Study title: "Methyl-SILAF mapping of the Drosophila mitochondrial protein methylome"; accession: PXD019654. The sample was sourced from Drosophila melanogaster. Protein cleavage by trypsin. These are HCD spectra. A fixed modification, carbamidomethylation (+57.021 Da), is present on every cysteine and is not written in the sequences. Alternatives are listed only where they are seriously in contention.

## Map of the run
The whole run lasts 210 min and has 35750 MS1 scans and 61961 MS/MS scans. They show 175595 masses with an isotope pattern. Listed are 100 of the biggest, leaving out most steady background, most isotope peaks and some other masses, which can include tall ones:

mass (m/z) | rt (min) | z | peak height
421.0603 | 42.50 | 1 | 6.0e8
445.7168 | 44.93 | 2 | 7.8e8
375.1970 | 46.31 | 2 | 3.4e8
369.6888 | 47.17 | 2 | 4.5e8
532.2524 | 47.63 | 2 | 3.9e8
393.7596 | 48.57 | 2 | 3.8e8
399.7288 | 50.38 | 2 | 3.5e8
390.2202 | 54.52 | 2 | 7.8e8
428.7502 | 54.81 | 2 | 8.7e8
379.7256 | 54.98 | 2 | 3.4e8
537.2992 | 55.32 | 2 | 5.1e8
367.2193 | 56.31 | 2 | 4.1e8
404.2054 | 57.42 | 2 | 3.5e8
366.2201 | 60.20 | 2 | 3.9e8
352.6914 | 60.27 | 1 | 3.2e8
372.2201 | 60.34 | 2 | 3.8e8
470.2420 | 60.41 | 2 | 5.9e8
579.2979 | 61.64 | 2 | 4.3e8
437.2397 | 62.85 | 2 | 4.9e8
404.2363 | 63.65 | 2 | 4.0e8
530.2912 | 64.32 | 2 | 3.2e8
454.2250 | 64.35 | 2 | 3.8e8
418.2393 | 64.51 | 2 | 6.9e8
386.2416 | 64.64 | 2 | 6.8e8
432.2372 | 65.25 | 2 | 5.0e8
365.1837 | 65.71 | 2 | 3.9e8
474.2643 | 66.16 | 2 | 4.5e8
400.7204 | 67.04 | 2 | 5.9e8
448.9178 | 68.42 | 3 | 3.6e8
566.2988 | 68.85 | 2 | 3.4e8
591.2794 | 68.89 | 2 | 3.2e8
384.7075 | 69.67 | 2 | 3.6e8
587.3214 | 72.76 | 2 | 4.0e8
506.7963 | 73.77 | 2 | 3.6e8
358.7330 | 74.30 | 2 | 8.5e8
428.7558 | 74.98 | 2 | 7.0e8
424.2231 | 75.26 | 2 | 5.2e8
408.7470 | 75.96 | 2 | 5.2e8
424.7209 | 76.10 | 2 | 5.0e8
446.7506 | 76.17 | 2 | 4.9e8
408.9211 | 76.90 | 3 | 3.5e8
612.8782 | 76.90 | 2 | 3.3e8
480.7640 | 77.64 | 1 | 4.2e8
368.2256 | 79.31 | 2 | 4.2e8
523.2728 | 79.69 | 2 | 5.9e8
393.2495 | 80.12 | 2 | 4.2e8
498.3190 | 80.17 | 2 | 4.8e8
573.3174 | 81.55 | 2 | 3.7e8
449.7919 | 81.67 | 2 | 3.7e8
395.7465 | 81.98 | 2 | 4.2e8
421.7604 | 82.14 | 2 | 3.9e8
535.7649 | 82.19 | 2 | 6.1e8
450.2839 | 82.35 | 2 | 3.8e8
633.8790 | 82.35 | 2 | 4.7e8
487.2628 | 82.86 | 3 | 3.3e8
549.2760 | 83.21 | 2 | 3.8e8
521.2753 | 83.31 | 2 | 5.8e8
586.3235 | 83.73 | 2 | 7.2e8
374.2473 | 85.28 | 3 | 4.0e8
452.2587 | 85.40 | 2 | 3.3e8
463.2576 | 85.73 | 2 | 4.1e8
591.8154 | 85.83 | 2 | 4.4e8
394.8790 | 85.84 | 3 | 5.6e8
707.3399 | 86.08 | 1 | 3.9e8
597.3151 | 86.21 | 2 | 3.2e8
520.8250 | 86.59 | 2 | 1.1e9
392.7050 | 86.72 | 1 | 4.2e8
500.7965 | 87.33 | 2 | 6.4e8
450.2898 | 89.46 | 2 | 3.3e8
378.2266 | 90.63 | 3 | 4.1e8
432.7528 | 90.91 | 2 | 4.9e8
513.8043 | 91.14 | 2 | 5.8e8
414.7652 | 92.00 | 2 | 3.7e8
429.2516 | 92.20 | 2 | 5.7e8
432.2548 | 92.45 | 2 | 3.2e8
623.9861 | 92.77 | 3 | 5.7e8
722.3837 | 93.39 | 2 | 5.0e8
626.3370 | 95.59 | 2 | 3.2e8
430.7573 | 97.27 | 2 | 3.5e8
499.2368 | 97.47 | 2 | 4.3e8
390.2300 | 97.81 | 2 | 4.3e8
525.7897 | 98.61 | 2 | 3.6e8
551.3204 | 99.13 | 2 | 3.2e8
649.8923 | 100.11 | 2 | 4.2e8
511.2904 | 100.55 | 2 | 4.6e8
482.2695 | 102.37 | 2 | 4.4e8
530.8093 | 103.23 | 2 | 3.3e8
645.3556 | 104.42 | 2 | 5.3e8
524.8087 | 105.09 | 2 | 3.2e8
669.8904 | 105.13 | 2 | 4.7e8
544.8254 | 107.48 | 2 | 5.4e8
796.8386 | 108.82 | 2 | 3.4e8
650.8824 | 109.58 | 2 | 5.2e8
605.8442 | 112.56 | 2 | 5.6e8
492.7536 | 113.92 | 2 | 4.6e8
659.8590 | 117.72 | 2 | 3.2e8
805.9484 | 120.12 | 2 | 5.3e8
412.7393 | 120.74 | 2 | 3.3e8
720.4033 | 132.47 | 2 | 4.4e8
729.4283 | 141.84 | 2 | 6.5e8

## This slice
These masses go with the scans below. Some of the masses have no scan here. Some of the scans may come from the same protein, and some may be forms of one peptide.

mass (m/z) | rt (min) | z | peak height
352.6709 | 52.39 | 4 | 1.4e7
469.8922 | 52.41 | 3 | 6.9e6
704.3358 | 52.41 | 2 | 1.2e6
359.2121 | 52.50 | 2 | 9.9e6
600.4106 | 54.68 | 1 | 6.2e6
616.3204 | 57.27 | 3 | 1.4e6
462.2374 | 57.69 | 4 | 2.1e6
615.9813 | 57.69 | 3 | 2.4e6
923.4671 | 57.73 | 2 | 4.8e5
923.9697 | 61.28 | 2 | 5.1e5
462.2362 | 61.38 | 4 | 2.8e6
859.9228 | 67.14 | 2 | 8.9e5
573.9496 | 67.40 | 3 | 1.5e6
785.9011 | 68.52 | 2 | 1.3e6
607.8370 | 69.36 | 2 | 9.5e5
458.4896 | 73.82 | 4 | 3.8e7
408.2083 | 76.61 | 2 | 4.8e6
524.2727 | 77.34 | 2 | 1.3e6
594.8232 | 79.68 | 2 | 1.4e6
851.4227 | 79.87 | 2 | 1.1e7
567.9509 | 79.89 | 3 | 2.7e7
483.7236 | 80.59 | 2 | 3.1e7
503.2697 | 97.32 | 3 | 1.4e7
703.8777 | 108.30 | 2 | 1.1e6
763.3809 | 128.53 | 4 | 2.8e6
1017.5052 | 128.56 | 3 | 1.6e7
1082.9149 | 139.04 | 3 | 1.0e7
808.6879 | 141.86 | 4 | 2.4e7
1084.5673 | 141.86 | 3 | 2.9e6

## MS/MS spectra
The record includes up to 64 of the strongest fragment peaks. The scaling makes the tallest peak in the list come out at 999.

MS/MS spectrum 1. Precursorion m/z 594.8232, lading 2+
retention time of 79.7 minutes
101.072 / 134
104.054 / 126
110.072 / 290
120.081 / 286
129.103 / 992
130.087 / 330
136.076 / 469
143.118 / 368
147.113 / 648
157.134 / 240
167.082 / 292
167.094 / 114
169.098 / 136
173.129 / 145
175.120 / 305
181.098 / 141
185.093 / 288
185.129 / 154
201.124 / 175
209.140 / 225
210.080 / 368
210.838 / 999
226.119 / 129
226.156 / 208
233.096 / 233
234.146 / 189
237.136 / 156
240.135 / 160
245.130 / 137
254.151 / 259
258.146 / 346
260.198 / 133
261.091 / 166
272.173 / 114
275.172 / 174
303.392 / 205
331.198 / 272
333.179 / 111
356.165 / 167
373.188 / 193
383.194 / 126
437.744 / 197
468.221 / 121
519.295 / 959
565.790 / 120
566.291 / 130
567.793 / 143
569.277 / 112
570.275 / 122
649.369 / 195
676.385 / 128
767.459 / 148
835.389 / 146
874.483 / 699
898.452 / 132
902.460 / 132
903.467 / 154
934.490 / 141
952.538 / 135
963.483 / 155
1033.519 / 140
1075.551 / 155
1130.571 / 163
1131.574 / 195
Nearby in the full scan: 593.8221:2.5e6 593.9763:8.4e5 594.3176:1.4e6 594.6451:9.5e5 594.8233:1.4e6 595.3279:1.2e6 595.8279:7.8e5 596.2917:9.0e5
Interpreted peaks:
y1-H2O+: 129.10
y7+: 874.48
y1+: 147.11
y1-NH3+: 130.09
F immonium: 120.08
y7++: 437.74
y5+: 649.37
b2+: 201.12
y9+: 1075.55
a2+: 173.13
Q immonium: 101.07
y2+: 260.20
Rank 1: LSNPQNQFLK
Estimated probability: 0.99

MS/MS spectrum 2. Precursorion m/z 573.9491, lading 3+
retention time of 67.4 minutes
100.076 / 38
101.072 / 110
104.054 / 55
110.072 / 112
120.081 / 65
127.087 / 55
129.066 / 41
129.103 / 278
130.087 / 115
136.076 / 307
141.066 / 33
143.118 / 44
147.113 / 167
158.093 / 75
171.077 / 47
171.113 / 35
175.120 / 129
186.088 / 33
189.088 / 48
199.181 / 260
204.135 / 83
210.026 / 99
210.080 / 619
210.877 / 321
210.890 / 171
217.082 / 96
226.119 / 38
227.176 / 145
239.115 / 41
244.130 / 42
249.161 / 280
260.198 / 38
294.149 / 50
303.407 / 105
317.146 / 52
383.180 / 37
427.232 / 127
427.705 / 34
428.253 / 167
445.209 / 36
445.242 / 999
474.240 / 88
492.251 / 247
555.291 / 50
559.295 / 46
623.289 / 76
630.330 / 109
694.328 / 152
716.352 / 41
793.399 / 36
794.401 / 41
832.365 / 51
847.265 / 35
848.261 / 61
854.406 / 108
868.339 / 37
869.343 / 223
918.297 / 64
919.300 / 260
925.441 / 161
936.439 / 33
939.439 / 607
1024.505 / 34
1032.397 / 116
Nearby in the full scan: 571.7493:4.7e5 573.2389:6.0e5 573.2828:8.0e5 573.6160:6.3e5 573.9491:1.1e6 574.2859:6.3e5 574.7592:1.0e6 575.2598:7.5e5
Interpreted peaks:
y1-H2O+: 129.10
y4+: 492.25
y1+: 147.11
y4-CH4SO+: 428.25
b9+: 925.44
y6+: 694.33
y1-NH3+: 130.09
H immonium: 110.07
Q immonium: 101.07
y6-CH4SO+: 630.33
b8+: 854.41
b2+: 217.08
y4-H2O+: 474.24
y5+: 623.29
M immonium: 104.05
y2+: 294.15
a2+: 189.09
y5-CH4SO+: 559.30
y7+ isotope: 794.40
b7-H2O++: 383.18
y7+: 793.40
b8++: 427.71
b10+: 1024.51
Rank 1: TDVTHTQAAVAMPTM[Oxidation]K picked at isotope +2
Estimated probability: 0.99

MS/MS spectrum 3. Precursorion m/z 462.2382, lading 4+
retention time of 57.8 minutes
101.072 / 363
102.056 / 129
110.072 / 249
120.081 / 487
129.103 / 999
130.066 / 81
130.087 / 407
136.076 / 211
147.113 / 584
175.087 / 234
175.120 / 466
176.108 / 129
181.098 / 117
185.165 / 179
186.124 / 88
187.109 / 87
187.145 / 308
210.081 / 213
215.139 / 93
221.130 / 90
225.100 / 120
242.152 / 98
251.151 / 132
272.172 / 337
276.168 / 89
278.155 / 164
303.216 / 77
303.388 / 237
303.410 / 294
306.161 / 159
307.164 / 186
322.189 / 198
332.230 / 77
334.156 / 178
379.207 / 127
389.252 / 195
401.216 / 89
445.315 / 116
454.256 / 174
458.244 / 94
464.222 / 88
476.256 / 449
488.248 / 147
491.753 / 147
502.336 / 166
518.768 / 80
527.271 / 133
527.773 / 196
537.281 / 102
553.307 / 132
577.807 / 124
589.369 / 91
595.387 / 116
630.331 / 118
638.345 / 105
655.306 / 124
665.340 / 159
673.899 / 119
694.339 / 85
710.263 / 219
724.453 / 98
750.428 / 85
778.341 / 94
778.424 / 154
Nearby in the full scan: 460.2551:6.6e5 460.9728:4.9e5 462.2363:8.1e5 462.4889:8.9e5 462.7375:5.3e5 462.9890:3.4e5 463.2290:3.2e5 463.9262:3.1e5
Interpreted peaks:
y1-H2O+: 129.10
y1+: 147.11
y4+: 476.26
y1-NH3+: 130.09
Q immonium: 101.07
H immonium: 110.07
y2+: 278.16
b9++: 491.75
b10++: 527.27
y3+: 379.21
y6-CH4SO+: 630.33
y3-H2O++: 181.10
internal-AAV: 242.15
y4-H2O+: 458.24
Rank 1: KTDVTHTQAAVAM[Oxidation]PTMK
Estimated probability: 0.90

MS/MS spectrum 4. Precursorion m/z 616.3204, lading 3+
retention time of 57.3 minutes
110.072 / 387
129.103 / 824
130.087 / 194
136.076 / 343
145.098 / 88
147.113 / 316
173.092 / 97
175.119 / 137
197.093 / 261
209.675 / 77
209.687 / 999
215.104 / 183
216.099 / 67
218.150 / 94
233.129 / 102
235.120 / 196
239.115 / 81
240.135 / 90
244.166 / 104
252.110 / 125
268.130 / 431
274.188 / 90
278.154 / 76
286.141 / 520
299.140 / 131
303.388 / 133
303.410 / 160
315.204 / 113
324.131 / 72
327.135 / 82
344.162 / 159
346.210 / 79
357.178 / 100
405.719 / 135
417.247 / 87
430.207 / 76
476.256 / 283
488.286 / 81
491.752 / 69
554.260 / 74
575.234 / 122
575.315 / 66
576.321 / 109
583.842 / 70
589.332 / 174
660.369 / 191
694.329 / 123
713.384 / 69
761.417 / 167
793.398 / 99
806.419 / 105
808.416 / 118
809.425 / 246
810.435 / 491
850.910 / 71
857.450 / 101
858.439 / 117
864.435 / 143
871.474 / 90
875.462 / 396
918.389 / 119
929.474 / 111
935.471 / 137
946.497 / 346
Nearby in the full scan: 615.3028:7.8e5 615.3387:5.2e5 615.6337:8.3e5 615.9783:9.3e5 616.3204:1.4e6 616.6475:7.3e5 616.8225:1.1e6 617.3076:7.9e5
Interpreted peaks:
y1-H2O+: 129.10
H immonium: 110.07
y1+: 147.11
y4+: 476.26
y1-NH3+: 130.09
y8+: 864.44
y9+: 935.47
y6+: 694.33
y7+: 793.40
b3++: 173.09
y9-CH4SO+: 871.47
y2+: 278.15
y16-NH3++: 850.91
b9++: 491.75
Rank 1: KTDVTHTQAAVAM[Oxidation]PTMK picked at isotope +1
Estimated probability: 0.90

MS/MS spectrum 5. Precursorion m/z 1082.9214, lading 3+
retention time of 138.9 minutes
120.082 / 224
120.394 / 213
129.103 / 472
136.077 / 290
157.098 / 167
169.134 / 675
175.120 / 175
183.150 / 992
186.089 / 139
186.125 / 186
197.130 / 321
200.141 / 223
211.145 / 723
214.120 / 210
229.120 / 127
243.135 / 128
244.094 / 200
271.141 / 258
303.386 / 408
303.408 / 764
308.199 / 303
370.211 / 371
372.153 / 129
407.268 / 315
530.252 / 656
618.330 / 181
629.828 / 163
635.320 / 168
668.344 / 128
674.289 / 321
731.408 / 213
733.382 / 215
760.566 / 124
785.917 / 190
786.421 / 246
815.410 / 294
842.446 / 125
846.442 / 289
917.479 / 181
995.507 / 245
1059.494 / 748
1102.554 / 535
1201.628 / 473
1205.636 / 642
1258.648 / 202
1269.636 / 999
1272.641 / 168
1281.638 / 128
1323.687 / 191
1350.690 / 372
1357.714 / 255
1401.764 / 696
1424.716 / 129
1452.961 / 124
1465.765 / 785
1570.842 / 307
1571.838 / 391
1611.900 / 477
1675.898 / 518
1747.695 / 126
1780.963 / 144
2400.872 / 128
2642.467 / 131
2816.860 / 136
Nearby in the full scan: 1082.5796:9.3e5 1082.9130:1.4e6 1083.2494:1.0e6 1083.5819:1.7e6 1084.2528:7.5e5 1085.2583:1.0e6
Interpreted peaks:
y11+: 1269.64
internal-PI-CO: 183.15
y13+: 1465.77
y9+: 1059.49
internal-PI: 211.15
y13-CH4SO+: 1401.76
internal-VP-CO: 169.13
y9++: 530.25
y11-CH4SO+: 1205.64
b10+: 1102.55
y15+: 1675.90
y15-CH4SO+: 1611.90
b11+: 1201.63
internal-VG-CO: 129.10
b15+ isotope: 1571.84
y12-H2O+: 1350.69
internal-VGVN: 370.21
internal-VP: 197.13
internal-VPIP: 407.27
b15+: 1570.84
internal-PIP: 308.20
y7+: 815.41
b7+: 846.44
internal-GVN: 271.14
b13+: 1357.71
b15++ isotope: 786.42
F immonium: 120.08
y13++: 733.38
b6+: 731.41
internal-VN: 214.12
b12+: 1258.65
internal-NE: 244.09
b15++: 785.92
internal-VN-CO: 186.13
b5+: 618.33
b8+: 917.48
y1+: 175.12
y11++: 635.32
internal-VG: 157.10
b12++: 629.83
b17+: 1780.96
internal-GQ: 186.09
internal-DAGQ: 372.15
internal-EI: 243.14
y6+: 668.34
internal-ID: 229.12
Rank 1: KFVNEIDAGQVGVNVPIPVPLPM[Oxidation]FSFTGTR picked at isotope +1
Estimated probability: 0.90

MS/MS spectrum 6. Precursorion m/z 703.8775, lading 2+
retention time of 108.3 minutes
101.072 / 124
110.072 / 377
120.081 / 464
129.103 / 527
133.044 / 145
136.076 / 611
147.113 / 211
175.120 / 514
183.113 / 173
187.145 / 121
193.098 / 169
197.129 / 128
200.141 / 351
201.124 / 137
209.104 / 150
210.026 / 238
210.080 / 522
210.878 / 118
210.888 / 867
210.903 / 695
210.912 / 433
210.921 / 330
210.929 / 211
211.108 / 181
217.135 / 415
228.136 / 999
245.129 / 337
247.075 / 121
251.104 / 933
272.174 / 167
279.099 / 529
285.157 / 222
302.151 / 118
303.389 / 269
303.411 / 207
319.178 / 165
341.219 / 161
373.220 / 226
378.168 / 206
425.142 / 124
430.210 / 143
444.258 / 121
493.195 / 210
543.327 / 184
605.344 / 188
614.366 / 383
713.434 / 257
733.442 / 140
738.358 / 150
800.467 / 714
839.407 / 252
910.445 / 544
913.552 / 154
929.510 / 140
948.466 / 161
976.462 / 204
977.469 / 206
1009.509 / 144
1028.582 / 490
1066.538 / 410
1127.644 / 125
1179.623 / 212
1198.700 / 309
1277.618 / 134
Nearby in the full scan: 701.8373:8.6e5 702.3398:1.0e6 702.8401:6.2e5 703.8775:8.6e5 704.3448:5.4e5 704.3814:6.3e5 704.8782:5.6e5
Interpreted peaks:
b2+: 228.14
Y immonium: 136.08
y8+: 910.45
y1-H2O+: 129.10
y10+: 1066.54
a2+: 200.14
y7+: 839.41
internal-NLG: 285.16
y11+: 1179.62
y1+: 147.11
b2-NH3+: 211.11
b3+: 341.22
y6+: 738.36
y9+: 1009.51
Rank 1: INLGVATYGNAWK
Estimated probability: 0.99
Likely also present: DYVDISVAVATPR (2+), giving y1+ 175.12, y2+ 272.17, b2+ 279.10, y3+ 373.22, b3+ 378.17, y4+ 444.26, b4+ 493.20, y5+ 543.33, y6+ 614.37, y7+ 713.43, y8+ 800.47, y9+ 913.55, y10+ 1028.58, y11+ 1127.64

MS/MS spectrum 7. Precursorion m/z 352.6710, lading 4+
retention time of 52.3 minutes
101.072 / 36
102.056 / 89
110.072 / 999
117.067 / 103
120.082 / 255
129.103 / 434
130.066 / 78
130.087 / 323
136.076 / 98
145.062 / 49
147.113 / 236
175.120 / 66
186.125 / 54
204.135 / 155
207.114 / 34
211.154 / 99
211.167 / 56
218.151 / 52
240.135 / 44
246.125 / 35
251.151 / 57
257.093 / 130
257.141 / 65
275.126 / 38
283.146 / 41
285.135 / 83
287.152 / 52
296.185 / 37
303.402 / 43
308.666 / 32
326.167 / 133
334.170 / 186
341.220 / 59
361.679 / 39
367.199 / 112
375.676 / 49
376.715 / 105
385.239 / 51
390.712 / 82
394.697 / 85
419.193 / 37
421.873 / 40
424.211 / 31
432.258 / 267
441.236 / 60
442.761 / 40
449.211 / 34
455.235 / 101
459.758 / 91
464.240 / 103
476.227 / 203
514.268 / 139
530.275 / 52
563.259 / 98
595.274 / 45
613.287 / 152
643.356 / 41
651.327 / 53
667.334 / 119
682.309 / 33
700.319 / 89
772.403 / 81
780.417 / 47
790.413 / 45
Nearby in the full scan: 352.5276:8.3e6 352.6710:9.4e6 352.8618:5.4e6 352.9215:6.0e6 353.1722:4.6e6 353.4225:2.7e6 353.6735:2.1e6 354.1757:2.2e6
Interpreted peaks:
H immonium: 110.07
y1-H2O+: 129.10
y1-NH3+: 130.09
F immonium: 120.08
y1+: 147.11
internal-FRGD: 476.23
y2+: 204.14
y4+: 514.27
y5++: 326.17
y3+: 367.20
a2+: 117.07
Y immonium: 136.08
y6++: 394.70
internal-HF: 285.14
internal-HF-CO: 257.14
y2-H2O+: 186.13
y5+: 651.33
b2+: 145.06
y10+++: 421.87
internal-HH: 275.13
Rank 1: GSFRGDHHFYGK
Estimated probability: 0.99

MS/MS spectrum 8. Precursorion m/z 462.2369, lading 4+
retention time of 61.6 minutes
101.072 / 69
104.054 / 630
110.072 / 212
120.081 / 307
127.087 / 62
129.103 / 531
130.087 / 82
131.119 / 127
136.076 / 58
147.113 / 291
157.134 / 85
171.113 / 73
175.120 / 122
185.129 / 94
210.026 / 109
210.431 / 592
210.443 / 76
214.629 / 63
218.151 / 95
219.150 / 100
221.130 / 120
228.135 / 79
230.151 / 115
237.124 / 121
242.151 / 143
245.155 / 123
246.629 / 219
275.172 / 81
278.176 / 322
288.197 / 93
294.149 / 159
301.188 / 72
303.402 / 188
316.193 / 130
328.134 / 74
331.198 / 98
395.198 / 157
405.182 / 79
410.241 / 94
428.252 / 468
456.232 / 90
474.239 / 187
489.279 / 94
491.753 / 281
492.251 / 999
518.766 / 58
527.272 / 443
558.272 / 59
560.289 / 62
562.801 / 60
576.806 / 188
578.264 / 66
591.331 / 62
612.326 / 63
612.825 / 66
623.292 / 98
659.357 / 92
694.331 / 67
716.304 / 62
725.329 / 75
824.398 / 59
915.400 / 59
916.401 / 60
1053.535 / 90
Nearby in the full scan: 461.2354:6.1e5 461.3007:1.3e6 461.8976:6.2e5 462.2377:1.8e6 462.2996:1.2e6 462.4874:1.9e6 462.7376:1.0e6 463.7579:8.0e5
The same precursor as scan 3, but 4 min later. A modification may sit on another residue here, which would move the fragments between the two sites. Recurring here: scan 3's b9++, b10++ and y1+.
Interpreted peaks:
y4+: 492.25
M immonium: 104.05
y1-H2O+: 129.10
y4-CH4SO+: 428.25
b10++: 527.27
y1+: 147.11
b9++: 491.75
y4++: 246.63
H immonium: 110.07
b11++: 576.81
y4-H2O+: 474.24
y2+: 294.15
y3+: 395.20
internal-AAV: 242.15
b2+: 230.15
y3-CH4SO+: 331.20
y5+: 623.29
b10+: 1053.54
b8++: 456.23
y1-NH3+: 130.09
internal-AV: 171.11
Q immonium: 101.07
y6+: 694.33
b12++ isotope: 612.83
b12++: 612.33
y4-CH4SO++: 214.63
Rank 1: KTDVTHTQAAVAMPTM[Oxidation]K
Estimated probability: 0.99

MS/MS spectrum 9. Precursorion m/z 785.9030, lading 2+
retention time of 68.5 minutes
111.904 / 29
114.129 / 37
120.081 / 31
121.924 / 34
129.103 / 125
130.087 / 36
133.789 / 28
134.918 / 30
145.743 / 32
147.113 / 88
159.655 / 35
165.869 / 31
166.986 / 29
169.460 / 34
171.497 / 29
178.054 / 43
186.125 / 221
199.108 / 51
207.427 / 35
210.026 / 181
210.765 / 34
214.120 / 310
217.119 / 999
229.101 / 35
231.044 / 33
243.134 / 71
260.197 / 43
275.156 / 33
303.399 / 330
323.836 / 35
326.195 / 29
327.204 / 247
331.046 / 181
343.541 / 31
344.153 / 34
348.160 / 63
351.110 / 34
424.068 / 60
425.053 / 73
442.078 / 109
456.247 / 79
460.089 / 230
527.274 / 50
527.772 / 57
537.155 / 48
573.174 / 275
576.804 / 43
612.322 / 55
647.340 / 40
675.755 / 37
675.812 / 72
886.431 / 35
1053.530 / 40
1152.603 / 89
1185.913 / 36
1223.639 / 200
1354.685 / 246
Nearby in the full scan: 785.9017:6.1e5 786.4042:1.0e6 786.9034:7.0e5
Relative to scan 8, this peptide measures about 275.13 Da lighter. Shared peaks include scan 8's b10+, b10++, b11++ and b12++. Moved by the same mass: that scan's y4+ to 217.12 (y2+ here), y5+ to 348.16 (y3+ here).
Interpreted peaks:
y2+: 217.12
b13+: 1354.69
b12+: 1223.64
b11+: 1152.60
y3+: 348.16
b10++ isotope: 527.77
b12++: 612.32
y2-H2O+: 199.11
b10++: 527.27
b11++: 576.80
b10+: 1053.53
Rank 1: KTDVTHTQAAVAMPT
Estimated probability: 0.75

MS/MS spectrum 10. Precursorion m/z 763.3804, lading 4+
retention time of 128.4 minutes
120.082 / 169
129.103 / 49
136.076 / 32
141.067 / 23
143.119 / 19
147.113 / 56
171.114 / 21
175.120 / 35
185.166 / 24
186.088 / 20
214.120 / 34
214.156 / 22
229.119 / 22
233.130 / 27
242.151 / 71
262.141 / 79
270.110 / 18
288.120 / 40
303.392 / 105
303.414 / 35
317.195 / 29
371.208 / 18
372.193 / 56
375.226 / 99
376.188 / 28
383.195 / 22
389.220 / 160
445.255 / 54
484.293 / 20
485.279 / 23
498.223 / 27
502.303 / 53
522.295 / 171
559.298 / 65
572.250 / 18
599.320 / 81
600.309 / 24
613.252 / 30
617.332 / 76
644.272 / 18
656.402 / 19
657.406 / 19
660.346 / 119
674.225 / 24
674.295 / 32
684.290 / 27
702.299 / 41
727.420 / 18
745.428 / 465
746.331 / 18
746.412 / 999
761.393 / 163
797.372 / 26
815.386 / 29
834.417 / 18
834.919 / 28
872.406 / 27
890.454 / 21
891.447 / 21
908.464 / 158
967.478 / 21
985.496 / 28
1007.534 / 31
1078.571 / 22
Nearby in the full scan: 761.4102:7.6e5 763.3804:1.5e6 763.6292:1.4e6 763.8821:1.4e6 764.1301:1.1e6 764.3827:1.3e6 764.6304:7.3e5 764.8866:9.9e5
Interpreted peaks:
F immonium: 120.08
y8+: 761.39
y9+: 908.46
y7+: 660.35
internal-AIG: 242.15
y6+: 559.30
y8-H2O++: 372.19
y5+: 445.26
b7+: 702.30
b3+: 288.12
y1+: 175.12
internal-AAA: 214.12
Y immonium: 136.08
y10+: 1007.53
b6-H2O+: 613.25
y3+: 317.20
b8+: 815.39
y17++ isotope: 834.92
b10+: 985.50
b9+: 872.41
b7-H2O+: 684.29
b5-H2O+: 498.22
b8-H2O+: 797.37
b4-H2O+: 383.20
y11+: 1078.57
b10-H2O+: 967.48
y9-H2O+: 890.45
y17++: 834.42
y4-NH3+: 371.21
b3-H2O+: 270.11
Rank 1: ADTLDDAIGIVNANPYGNGTAVFTTNGAAAR
Estimated probability: 0.99

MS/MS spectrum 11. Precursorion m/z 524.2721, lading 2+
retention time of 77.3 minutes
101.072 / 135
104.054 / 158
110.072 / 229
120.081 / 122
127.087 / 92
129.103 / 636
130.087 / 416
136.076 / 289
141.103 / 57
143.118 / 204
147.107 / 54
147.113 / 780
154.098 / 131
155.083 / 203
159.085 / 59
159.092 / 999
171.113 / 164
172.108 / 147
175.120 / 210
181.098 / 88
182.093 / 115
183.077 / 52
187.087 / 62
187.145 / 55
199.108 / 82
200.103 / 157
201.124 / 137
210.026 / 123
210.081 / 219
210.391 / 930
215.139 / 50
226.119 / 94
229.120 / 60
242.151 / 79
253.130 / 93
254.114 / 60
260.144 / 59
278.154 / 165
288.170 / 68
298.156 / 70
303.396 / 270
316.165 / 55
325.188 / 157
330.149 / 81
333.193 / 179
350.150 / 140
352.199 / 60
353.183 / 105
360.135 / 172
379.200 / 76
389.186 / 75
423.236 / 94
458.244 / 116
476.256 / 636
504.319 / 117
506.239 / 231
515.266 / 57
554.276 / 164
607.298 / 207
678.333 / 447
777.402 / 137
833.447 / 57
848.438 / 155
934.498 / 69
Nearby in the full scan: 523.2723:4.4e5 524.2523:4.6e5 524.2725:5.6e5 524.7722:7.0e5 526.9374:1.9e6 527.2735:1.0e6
Against scan 3, this peptide measures about 798.39 Da lighter. Recurring here: that scan's y1+, y2+, y3+ and y4+.
Interpreted peaks:
y1+: 147.11
y4+: 476.26
y1-H2O+: 129.10
y6+: 678.33
y1-NH3+: 130.09
y5+: 607.30
y2+: 278.15
b6-H2O+: 554.28
M immonium: 104.05
b2+: 200.10
y8+: 848.44
a2+: 172.11
y7+: 777.40
a1+: 101.07
y4-H2O+: 458.24
b2-H2O+: 182.09
b4-NH3+: 353.18
b5-H2O+: 423.24
b3-H2O+: 253.13
internal-MPT: 330.15
internal-AAV: 242.15
y3+: 379.20
b3-NH3+: 254.11
b4-H2O+: 352.20
y2-H2O+: 260.14
precursor-H2O++: 515.27
b2-NH3+: 183.08
Rank 1: QAAVAMPTMK
Estimated probability: 0.99

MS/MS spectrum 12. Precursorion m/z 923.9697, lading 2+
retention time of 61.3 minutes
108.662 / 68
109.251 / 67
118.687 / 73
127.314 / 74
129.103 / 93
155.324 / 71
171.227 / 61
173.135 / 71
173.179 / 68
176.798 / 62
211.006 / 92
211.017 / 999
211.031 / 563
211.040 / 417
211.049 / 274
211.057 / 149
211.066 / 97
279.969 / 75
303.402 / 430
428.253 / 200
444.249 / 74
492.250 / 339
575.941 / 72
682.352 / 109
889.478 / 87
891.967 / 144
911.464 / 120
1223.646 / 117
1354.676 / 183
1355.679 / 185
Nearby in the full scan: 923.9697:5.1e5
Interpreted peaks:
y4+: 492.25
y4-CH4SO+: 428.25
b13+ isotope: 1355.68
b13+: 1354.68
b8+: 911.46
b12+: 1223.65
b6+: 682.35
y1-H2O+: 129.10
b4+: 444.25
Rank 1: KTDVTHTQAAVAMPTM[Oxidation]K picked at isotope +1
Estimated probability: 0.90

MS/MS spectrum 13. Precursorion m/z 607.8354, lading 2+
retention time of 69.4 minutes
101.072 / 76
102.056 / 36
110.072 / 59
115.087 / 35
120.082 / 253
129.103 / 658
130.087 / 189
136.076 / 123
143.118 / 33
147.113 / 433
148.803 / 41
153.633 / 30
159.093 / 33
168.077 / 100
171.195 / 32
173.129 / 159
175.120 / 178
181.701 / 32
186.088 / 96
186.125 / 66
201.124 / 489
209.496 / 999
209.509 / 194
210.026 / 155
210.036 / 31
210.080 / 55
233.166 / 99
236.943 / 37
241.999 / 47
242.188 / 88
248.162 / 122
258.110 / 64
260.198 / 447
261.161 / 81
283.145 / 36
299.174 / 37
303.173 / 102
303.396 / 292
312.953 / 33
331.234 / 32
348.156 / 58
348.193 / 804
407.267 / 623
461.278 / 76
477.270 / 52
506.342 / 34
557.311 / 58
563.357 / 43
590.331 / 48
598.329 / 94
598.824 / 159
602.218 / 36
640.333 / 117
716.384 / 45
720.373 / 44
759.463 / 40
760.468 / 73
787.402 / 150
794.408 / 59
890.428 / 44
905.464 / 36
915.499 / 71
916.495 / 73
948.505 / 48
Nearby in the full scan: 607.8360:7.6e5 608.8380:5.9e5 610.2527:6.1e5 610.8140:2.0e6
Interpreted peaks:
y1-H2O+: 129.10
y1+: 147.11
F immonium: 120.08
y1-NH3+: 130.09
precursor-NH3++: 598.82
y6+: 787.40
Y immonium: 136.08
y2+: 248.16
y5+: 640.33
b2-H2O+: 168.08
b2+: 186.09
precursor-H2O++: 598.33
a1+: 101.07
y7+ isotope: 916.50
y7+: 915.50
b5-NH3+: 557.31
y4+: 477.27
b8-H2O+: 948.51
b6-NH3+: 720.37
b3+: 299.17
Rank 1: QGIKFYTQTK picked at isotope +1
Estimated probability: 0.99

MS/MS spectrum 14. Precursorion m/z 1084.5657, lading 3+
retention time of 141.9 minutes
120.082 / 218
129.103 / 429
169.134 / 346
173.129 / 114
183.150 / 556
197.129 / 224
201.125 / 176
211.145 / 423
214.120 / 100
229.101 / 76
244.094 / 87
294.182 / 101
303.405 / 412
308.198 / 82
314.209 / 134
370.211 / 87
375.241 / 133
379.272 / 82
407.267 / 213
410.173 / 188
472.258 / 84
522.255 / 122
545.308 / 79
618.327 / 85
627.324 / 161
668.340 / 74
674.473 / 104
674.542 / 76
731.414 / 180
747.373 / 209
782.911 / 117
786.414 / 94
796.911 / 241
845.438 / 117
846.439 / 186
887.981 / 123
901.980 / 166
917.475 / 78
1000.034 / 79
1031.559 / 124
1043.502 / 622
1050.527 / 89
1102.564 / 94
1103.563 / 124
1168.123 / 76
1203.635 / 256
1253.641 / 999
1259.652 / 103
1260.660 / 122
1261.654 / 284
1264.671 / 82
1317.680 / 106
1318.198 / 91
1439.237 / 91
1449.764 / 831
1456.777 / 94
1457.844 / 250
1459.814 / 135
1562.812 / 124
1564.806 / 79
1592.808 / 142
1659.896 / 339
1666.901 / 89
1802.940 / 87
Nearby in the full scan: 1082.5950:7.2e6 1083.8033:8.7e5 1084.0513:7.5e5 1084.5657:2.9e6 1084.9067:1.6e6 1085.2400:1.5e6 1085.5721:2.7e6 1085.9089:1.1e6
Interpreted peaks: -
Rank 1: unknown

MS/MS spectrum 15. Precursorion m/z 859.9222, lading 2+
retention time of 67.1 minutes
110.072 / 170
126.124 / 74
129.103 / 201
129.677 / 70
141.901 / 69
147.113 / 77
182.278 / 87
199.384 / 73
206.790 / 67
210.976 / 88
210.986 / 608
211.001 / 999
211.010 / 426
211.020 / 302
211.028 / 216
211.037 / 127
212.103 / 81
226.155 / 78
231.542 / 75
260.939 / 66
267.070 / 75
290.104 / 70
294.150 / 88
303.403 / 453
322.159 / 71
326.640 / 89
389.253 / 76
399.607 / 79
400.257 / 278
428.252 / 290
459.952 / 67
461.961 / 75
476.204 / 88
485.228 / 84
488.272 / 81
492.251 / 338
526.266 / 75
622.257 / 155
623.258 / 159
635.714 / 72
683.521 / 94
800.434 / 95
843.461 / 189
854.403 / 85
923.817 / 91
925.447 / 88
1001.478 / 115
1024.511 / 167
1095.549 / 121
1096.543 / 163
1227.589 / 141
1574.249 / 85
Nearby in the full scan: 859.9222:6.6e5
Interpreted peaks:
y4+: 492.25
y4-CH4SO+: 428.25
y1-H2O+: 129.10
H immonium: 110.07
b10+: 1024.51
b11+ isotope: 1096.54
b11+: 1095.55
y8-CH4SO+: 800.43
b9+: 925.45
y2+: 294.15
b8+: 854.40
y1+: 147.11
Rank 1: TDVTHTQAAVAMPTM[Oxidation]K picked at isotope +1
Estimated probability: 0.90

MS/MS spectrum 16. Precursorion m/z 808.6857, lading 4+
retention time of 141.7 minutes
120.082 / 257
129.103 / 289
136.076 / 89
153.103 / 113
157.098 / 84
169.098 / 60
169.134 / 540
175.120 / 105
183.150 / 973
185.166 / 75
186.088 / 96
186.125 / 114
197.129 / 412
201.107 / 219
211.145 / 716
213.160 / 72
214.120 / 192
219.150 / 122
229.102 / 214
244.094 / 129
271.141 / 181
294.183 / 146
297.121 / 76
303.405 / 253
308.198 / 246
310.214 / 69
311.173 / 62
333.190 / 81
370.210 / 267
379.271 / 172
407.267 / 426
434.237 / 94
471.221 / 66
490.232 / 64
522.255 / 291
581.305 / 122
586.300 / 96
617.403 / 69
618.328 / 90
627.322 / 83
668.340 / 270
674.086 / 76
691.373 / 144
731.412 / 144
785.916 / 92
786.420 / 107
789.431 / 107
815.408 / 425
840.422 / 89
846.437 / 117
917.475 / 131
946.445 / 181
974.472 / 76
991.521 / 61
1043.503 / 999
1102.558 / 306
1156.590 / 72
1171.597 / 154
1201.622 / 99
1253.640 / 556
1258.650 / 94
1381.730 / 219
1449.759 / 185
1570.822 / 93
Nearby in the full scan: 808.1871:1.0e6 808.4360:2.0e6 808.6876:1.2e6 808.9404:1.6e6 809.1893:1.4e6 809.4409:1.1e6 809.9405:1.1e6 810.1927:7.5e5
Interpreted peaks:
y9+: 1043.50
y11+: 1253.64
internal-VPIP: 407.27
y7+: 815.41
b10+: 1102.56
y9++: 522.26
y6+: 668.34
internal-VGVN: 370.21
F immonium: 120.08
internal-PIP: 308.20
y13+: 1449.76
y8+: 946.45
internal-GVN: 271.14
internal-PVP: 294.18
b6+: 731.41
b8+: 917.48
internal-DAG: 244.09
y5+: 581.31
b7+: 846.44
b15++ isotope: 786.42
y1+: 175.12
b11+: 1201.62
b12+: 1258.65
y4+: 434.24
b15+: 1570.82
b15++: 785.92
b5+: 618.33
y11++: 627.32
y3+: 333.19
y10+: 1156.59
internal-VPI: 310.21
internal-PIPVPL: 617.40
internal-FVNE: 490.23
internal-NVP: 311.17
Rank 1: KFVNEIDAGQVGVNVPIPVPLPMFSFTGTR picked at isotope +2
Estimated probability: 0.95

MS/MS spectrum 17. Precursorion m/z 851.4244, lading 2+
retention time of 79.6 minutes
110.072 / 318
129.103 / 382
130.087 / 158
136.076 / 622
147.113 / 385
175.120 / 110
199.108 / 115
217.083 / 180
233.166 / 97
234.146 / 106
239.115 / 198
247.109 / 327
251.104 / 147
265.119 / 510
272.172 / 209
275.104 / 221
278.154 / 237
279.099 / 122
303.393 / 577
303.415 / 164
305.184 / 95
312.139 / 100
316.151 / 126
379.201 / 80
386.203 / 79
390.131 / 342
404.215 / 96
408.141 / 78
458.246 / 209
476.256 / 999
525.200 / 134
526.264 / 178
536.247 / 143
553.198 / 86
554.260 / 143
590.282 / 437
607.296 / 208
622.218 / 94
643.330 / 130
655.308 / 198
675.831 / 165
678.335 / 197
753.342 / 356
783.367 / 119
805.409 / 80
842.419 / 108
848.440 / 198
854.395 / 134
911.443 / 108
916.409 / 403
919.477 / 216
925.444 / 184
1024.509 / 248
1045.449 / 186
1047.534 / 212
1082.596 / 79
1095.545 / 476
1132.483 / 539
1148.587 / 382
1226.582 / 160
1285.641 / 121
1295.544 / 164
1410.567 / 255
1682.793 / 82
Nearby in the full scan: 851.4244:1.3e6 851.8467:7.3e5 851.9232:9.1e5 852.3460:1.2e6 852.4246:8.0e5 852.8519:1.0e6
Against scan 11, the neutral mass is about 654.30 Da heavier. Shared peaks include scan 11's y1+, y2+, y3+, y4+, y5+, y6+ and y8+. Moved by the same mass: that scan's b2+ to 854.40 (b8+ here).
Interpreted peaks:
y4+: 476.26
b11+: 1095.55
y1+: 147.11
y11+: 1148.59
y1-H2O+: 129.10
H immonium: 110.07
b10+: 1024.51
y2+: 278.15
y9+: 919.48
y10+: 1047.53
y4-H2O+: 458.25
y5+: 607.30
internal-TH: 239.12
y8+: 848.44
b6+: 655.31
y6+: 678.34
b9+: 925.44
b2+: 217.08
a5+: 526.26
b12+: 1226.58
y1-NH3+: 130.09
b5+: 554.26
b5-H2O+: 536.25
b8+: 854.40
y12++: 643.33
b3+: 316.15
y12+: 1285.64
b7+: 783.37
internal-PT: 199.11
precursor-H2O++: 842.42
y3+: 379.20
Rank 1: TDVTHTQAAVAMPTMK
Estimated probability: 0.99

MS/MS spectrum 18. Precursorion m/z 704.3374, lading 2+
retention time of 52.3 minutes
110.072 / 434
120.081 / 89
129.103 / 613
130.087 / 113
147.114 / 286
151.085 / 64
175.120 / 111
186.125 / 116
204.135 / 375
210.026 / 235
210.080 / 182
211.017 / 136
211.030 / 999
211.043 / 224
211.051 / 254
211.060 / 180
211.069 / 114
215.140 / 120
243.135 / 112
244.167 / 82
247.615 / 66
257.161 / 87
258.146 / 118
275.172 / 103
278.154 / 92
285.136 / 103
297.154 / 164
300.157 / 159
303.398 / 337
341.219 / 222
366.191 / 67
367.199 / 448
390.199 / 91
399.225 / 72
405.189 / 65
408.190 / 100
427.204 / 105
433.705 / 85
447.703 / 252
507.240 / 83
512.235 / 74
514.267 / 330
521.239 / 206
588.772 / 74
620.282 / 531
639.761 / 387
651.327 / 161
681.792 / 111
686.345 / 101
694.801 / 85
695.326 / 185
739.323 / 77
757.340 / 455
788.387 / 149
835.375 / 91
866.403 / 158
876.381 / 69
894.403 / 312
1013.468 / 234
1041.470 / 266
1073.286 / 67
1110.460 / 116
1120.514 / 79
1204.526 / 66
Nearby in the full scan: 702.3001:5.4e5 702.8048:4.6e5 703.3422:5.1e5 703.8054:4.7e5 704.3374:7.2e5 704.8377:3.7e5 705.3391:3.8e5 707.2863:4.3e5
Same neutral mass as scan 7, at another charge and at about the same time. Recurring here: that scan's y1+, y2+, y3+, y4+ and y5+.
Interpreted peaks:
y1-H2O+: 129.10
b6+: 620.28
b7+: 757.34
y3+: 367.20
H immonium: 110.07
y2+: 204.14
y4+: 514.27
b8+: 894.40
y1+: 147.11
b9+: 1041.47
b8++: 447.70
a9+: 1013.47
b9++: 521.24
precursor-H2O++: 695.33
y5+: 651.33
a8+: 866.40
y6+: 788.39
y2-H2O+: 186.13
y1-NH3+: 130.09
internal-HF: 285.14
F immonium: 120.08
b7-H2O+: 739.32
b9-H2O++: 512.24
b8-H2O+: 876.38
b10+: 1204.53
Rank 1: GSFRGDHHFYGK
Estimated probability: 0.99

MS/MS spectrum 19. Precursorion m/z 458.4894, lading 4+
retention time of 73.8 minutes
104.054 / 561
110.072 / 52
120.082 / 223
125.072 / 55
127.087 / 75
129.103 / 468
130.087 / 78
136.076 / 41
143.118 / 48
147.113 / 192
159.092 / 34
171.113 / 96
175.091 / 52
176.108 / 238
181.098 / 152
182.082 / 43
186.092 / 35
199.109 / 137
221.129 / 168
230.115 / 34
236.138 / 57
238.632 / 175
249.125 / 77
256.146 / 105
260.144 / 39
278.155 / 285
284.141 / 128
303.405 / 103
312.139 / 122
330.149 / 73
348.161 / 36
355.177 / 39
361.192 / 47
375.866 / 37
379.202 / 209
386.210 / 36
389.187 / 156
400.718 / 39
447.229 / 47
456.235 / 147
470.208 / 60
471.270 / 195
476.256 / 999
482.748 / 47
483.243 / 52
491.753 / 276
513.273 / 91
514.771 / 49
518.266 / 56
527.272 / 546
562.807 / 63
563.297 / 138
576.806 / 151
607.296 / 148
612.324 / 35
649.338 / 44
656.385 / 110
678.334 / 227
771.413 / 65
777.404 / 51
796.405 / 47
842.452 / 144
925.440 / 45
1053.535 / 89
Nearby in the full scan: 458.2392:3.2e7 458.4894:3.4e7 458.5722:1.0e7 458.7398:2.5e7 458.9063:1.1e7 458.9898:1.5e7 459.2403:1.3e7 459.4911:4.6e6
Interpreted peaks:
y4+: 476.26
M immonium: 104.05
b10++: 527.27
y1-H2O+: 129.10
y2+: 278.16
b9++: 491.75
y6+: 678.33
y3+: 379.20
y1+: 147.11
y4++: 238.63
y3-H2O++: 181.10
b11++: 576.81
y5+: 607.30
b8++: 456.24
internal-PT: 199.11
internal-MPT-H2O: 312.14
internal-AV: 171.11
b10+: 1053.54
y1-NH3+: 130.09
internal-MPT: 330.15
b15+++: 518.27
b9-NH3++: 483.24
H immonium: 110.07
y7+: 777.40
internal-AV-CO: 143.12
y3-H2O+: 361.19
b8-H2O++: 447.23
b9-H2O++: 482.75
y2-H2O+: 260.14
b12++: 612.32
internal-TQ: 230.12
Rank 1: KTDVTHTQAAVAMPTMK picked at isotope +1
Estimated probability: 0.99

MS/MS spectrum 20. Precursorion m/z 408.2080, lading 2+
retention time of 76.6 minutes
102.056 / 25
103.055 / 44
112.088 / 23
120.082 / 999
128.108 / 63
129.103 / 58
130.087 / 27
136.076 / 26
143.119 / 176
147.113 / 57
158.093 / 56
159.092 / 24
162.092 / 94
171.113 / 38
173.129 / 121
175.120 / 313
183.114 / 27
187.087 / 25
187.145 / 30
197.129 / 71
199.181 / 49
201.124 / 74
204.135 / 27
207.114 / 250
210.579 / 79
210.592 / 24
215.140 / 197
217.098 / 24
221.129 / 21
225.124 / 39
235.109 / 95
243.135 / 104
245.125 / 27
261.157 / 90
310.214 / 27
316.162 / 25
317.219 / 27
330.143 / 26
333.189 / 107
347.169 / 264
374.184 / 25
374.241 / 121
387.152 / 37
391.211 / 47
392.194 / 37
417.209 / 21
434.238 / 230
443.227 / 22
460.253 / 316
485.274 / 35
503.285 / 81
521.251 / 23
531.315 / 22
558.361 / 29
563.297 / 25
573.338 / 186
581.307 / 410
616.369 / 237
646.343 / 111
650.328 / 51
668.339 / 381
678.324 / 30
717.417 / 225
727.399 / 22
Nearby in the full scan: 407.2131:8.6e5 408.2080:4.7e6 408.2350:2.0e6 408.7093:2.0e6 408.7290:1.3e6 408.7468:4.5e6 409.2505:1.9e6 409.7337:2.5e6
Interpreted peaks:
F immonium: 120.08
y5+: 581.31
y6+: 668.34
y1+: 175.12
a2+: 207.11
y4+: 434.24
y3+: 333.19
b2+: 235.11
y1-NH3+: 158.09
y6-H2O+: 650.33
y3-NH3+: 316.16
y5-H2O+: 563.30
b2-H2O+: 217.10
R-NH3 immonium: 112.09
y4-NH3+: 417.21
Rank 1: FSFTGTR
Estimated probability: 0.99

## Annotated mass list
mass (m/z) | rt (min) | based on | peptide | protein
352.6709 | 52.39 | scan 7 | GSFRGDHHFYGK | CG17896
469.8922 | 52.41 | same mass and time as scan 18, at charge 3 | GSFRGDHHFYGK | CG17896
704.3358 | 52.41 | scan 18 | GSFRGDHHFYGK | CG17896
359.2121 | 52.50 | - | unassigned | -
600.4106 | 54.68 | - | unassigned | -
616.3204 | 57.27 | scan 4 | KTDVTHTQAAVAM[Oxidation]PTMK picked at isotope +1 | CG17896
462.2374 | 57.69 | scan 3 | KTDVTHTQAAVAM[Oxidation]PTMK | CG17896
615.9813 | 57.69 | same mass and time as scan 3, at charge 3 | KTDVTHTQAAVAM[Oxidation]PTMK | CG17896
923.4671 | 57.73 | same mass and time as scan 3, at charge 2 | KTDVTHTQAAVAM[Oxidation]PTMK | CG17896
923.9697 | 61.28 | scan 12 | KTDVTHTQAAVAMPTM[Oxidation]K picked at isotope +1 | CG17896
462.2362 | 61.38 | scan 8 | KTDVTHTQAAVAMPTM[Oxidation]K | CG17896
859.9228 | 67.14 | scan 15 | TDVTHTQAAVAMPTM[Oxidation]K picked at isotope +1 | CG17896
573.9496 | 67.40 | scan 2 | TDVTHTQAAVAMPTM[Oxidation]K picked at isotope +2 | CG17896
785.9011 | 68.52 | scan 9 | KTDVTHTQAAVAMPT (uncertain) | CG17896, if the peptide is right
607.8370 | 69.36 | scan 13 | QGIKFYTQTK picked at isotope +1 | CG17896
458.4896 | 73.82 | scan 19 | KTDVTHTQAAVAMPTMK picked at isotope +1 | CG17896
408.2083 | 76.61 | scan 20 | FSFTGTR | CG17896
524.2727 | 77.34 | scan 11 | QAAVAMPTMK | CG17896
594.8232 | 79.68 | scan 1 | LSNPQNQFLK | Idgf2
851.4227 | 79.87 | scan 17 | TDVTHTQAAVAMPTMK | CG17896
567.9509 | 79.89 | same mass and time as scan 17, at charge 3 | TDVTHTQAAVAMPTMK | CG17896
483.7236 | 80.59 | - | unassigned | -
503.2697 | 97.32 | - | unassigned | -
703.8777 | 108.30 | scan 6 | INLGVATYGNAWK | Idgf2
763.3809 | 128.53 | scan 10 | ADTLDDAIGIVNANPYGNGTAVFTTNGAAAR | CG17896
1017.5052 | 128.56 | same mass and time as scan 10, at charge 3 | ADTLDDAIGIVNANPYGNGTAVFTTNGAAAR | CG17896
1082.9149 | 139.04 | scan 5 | KFVNEIDAGQVGVNVPIPVPLPM[Oxidation]FSFTGTR picked at isotope +1 | CG17896
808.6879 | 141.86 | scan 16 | KFVNEIDAGQVGVNVPIPVPLPMFSFTGTR picked at isotope +2 | CG17896
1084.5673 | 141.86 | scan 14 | unassigned | -

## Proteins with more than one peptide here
- Scans 1 and 6: 2 peptides of Chitinase-like protein Idgf2 (Idgf2, Q9V3D4). These scans cover residues 292-304 and 345-354 of its 440 residues.
- Scans 2, 3, 4, 5, 7, 8, 10, 11, 12, 13, 15, 16, 17, 18, 19 and 20: 8 peptides of Probable methylmalonate-semialdehyde/malonate-semialdehyde dehydrogenase [acylating], mitochondrial (CG17896, Q7KW39). These scans cover residues 414-496 and 504-520 of its 520 residues. Scan 9 may belong here too.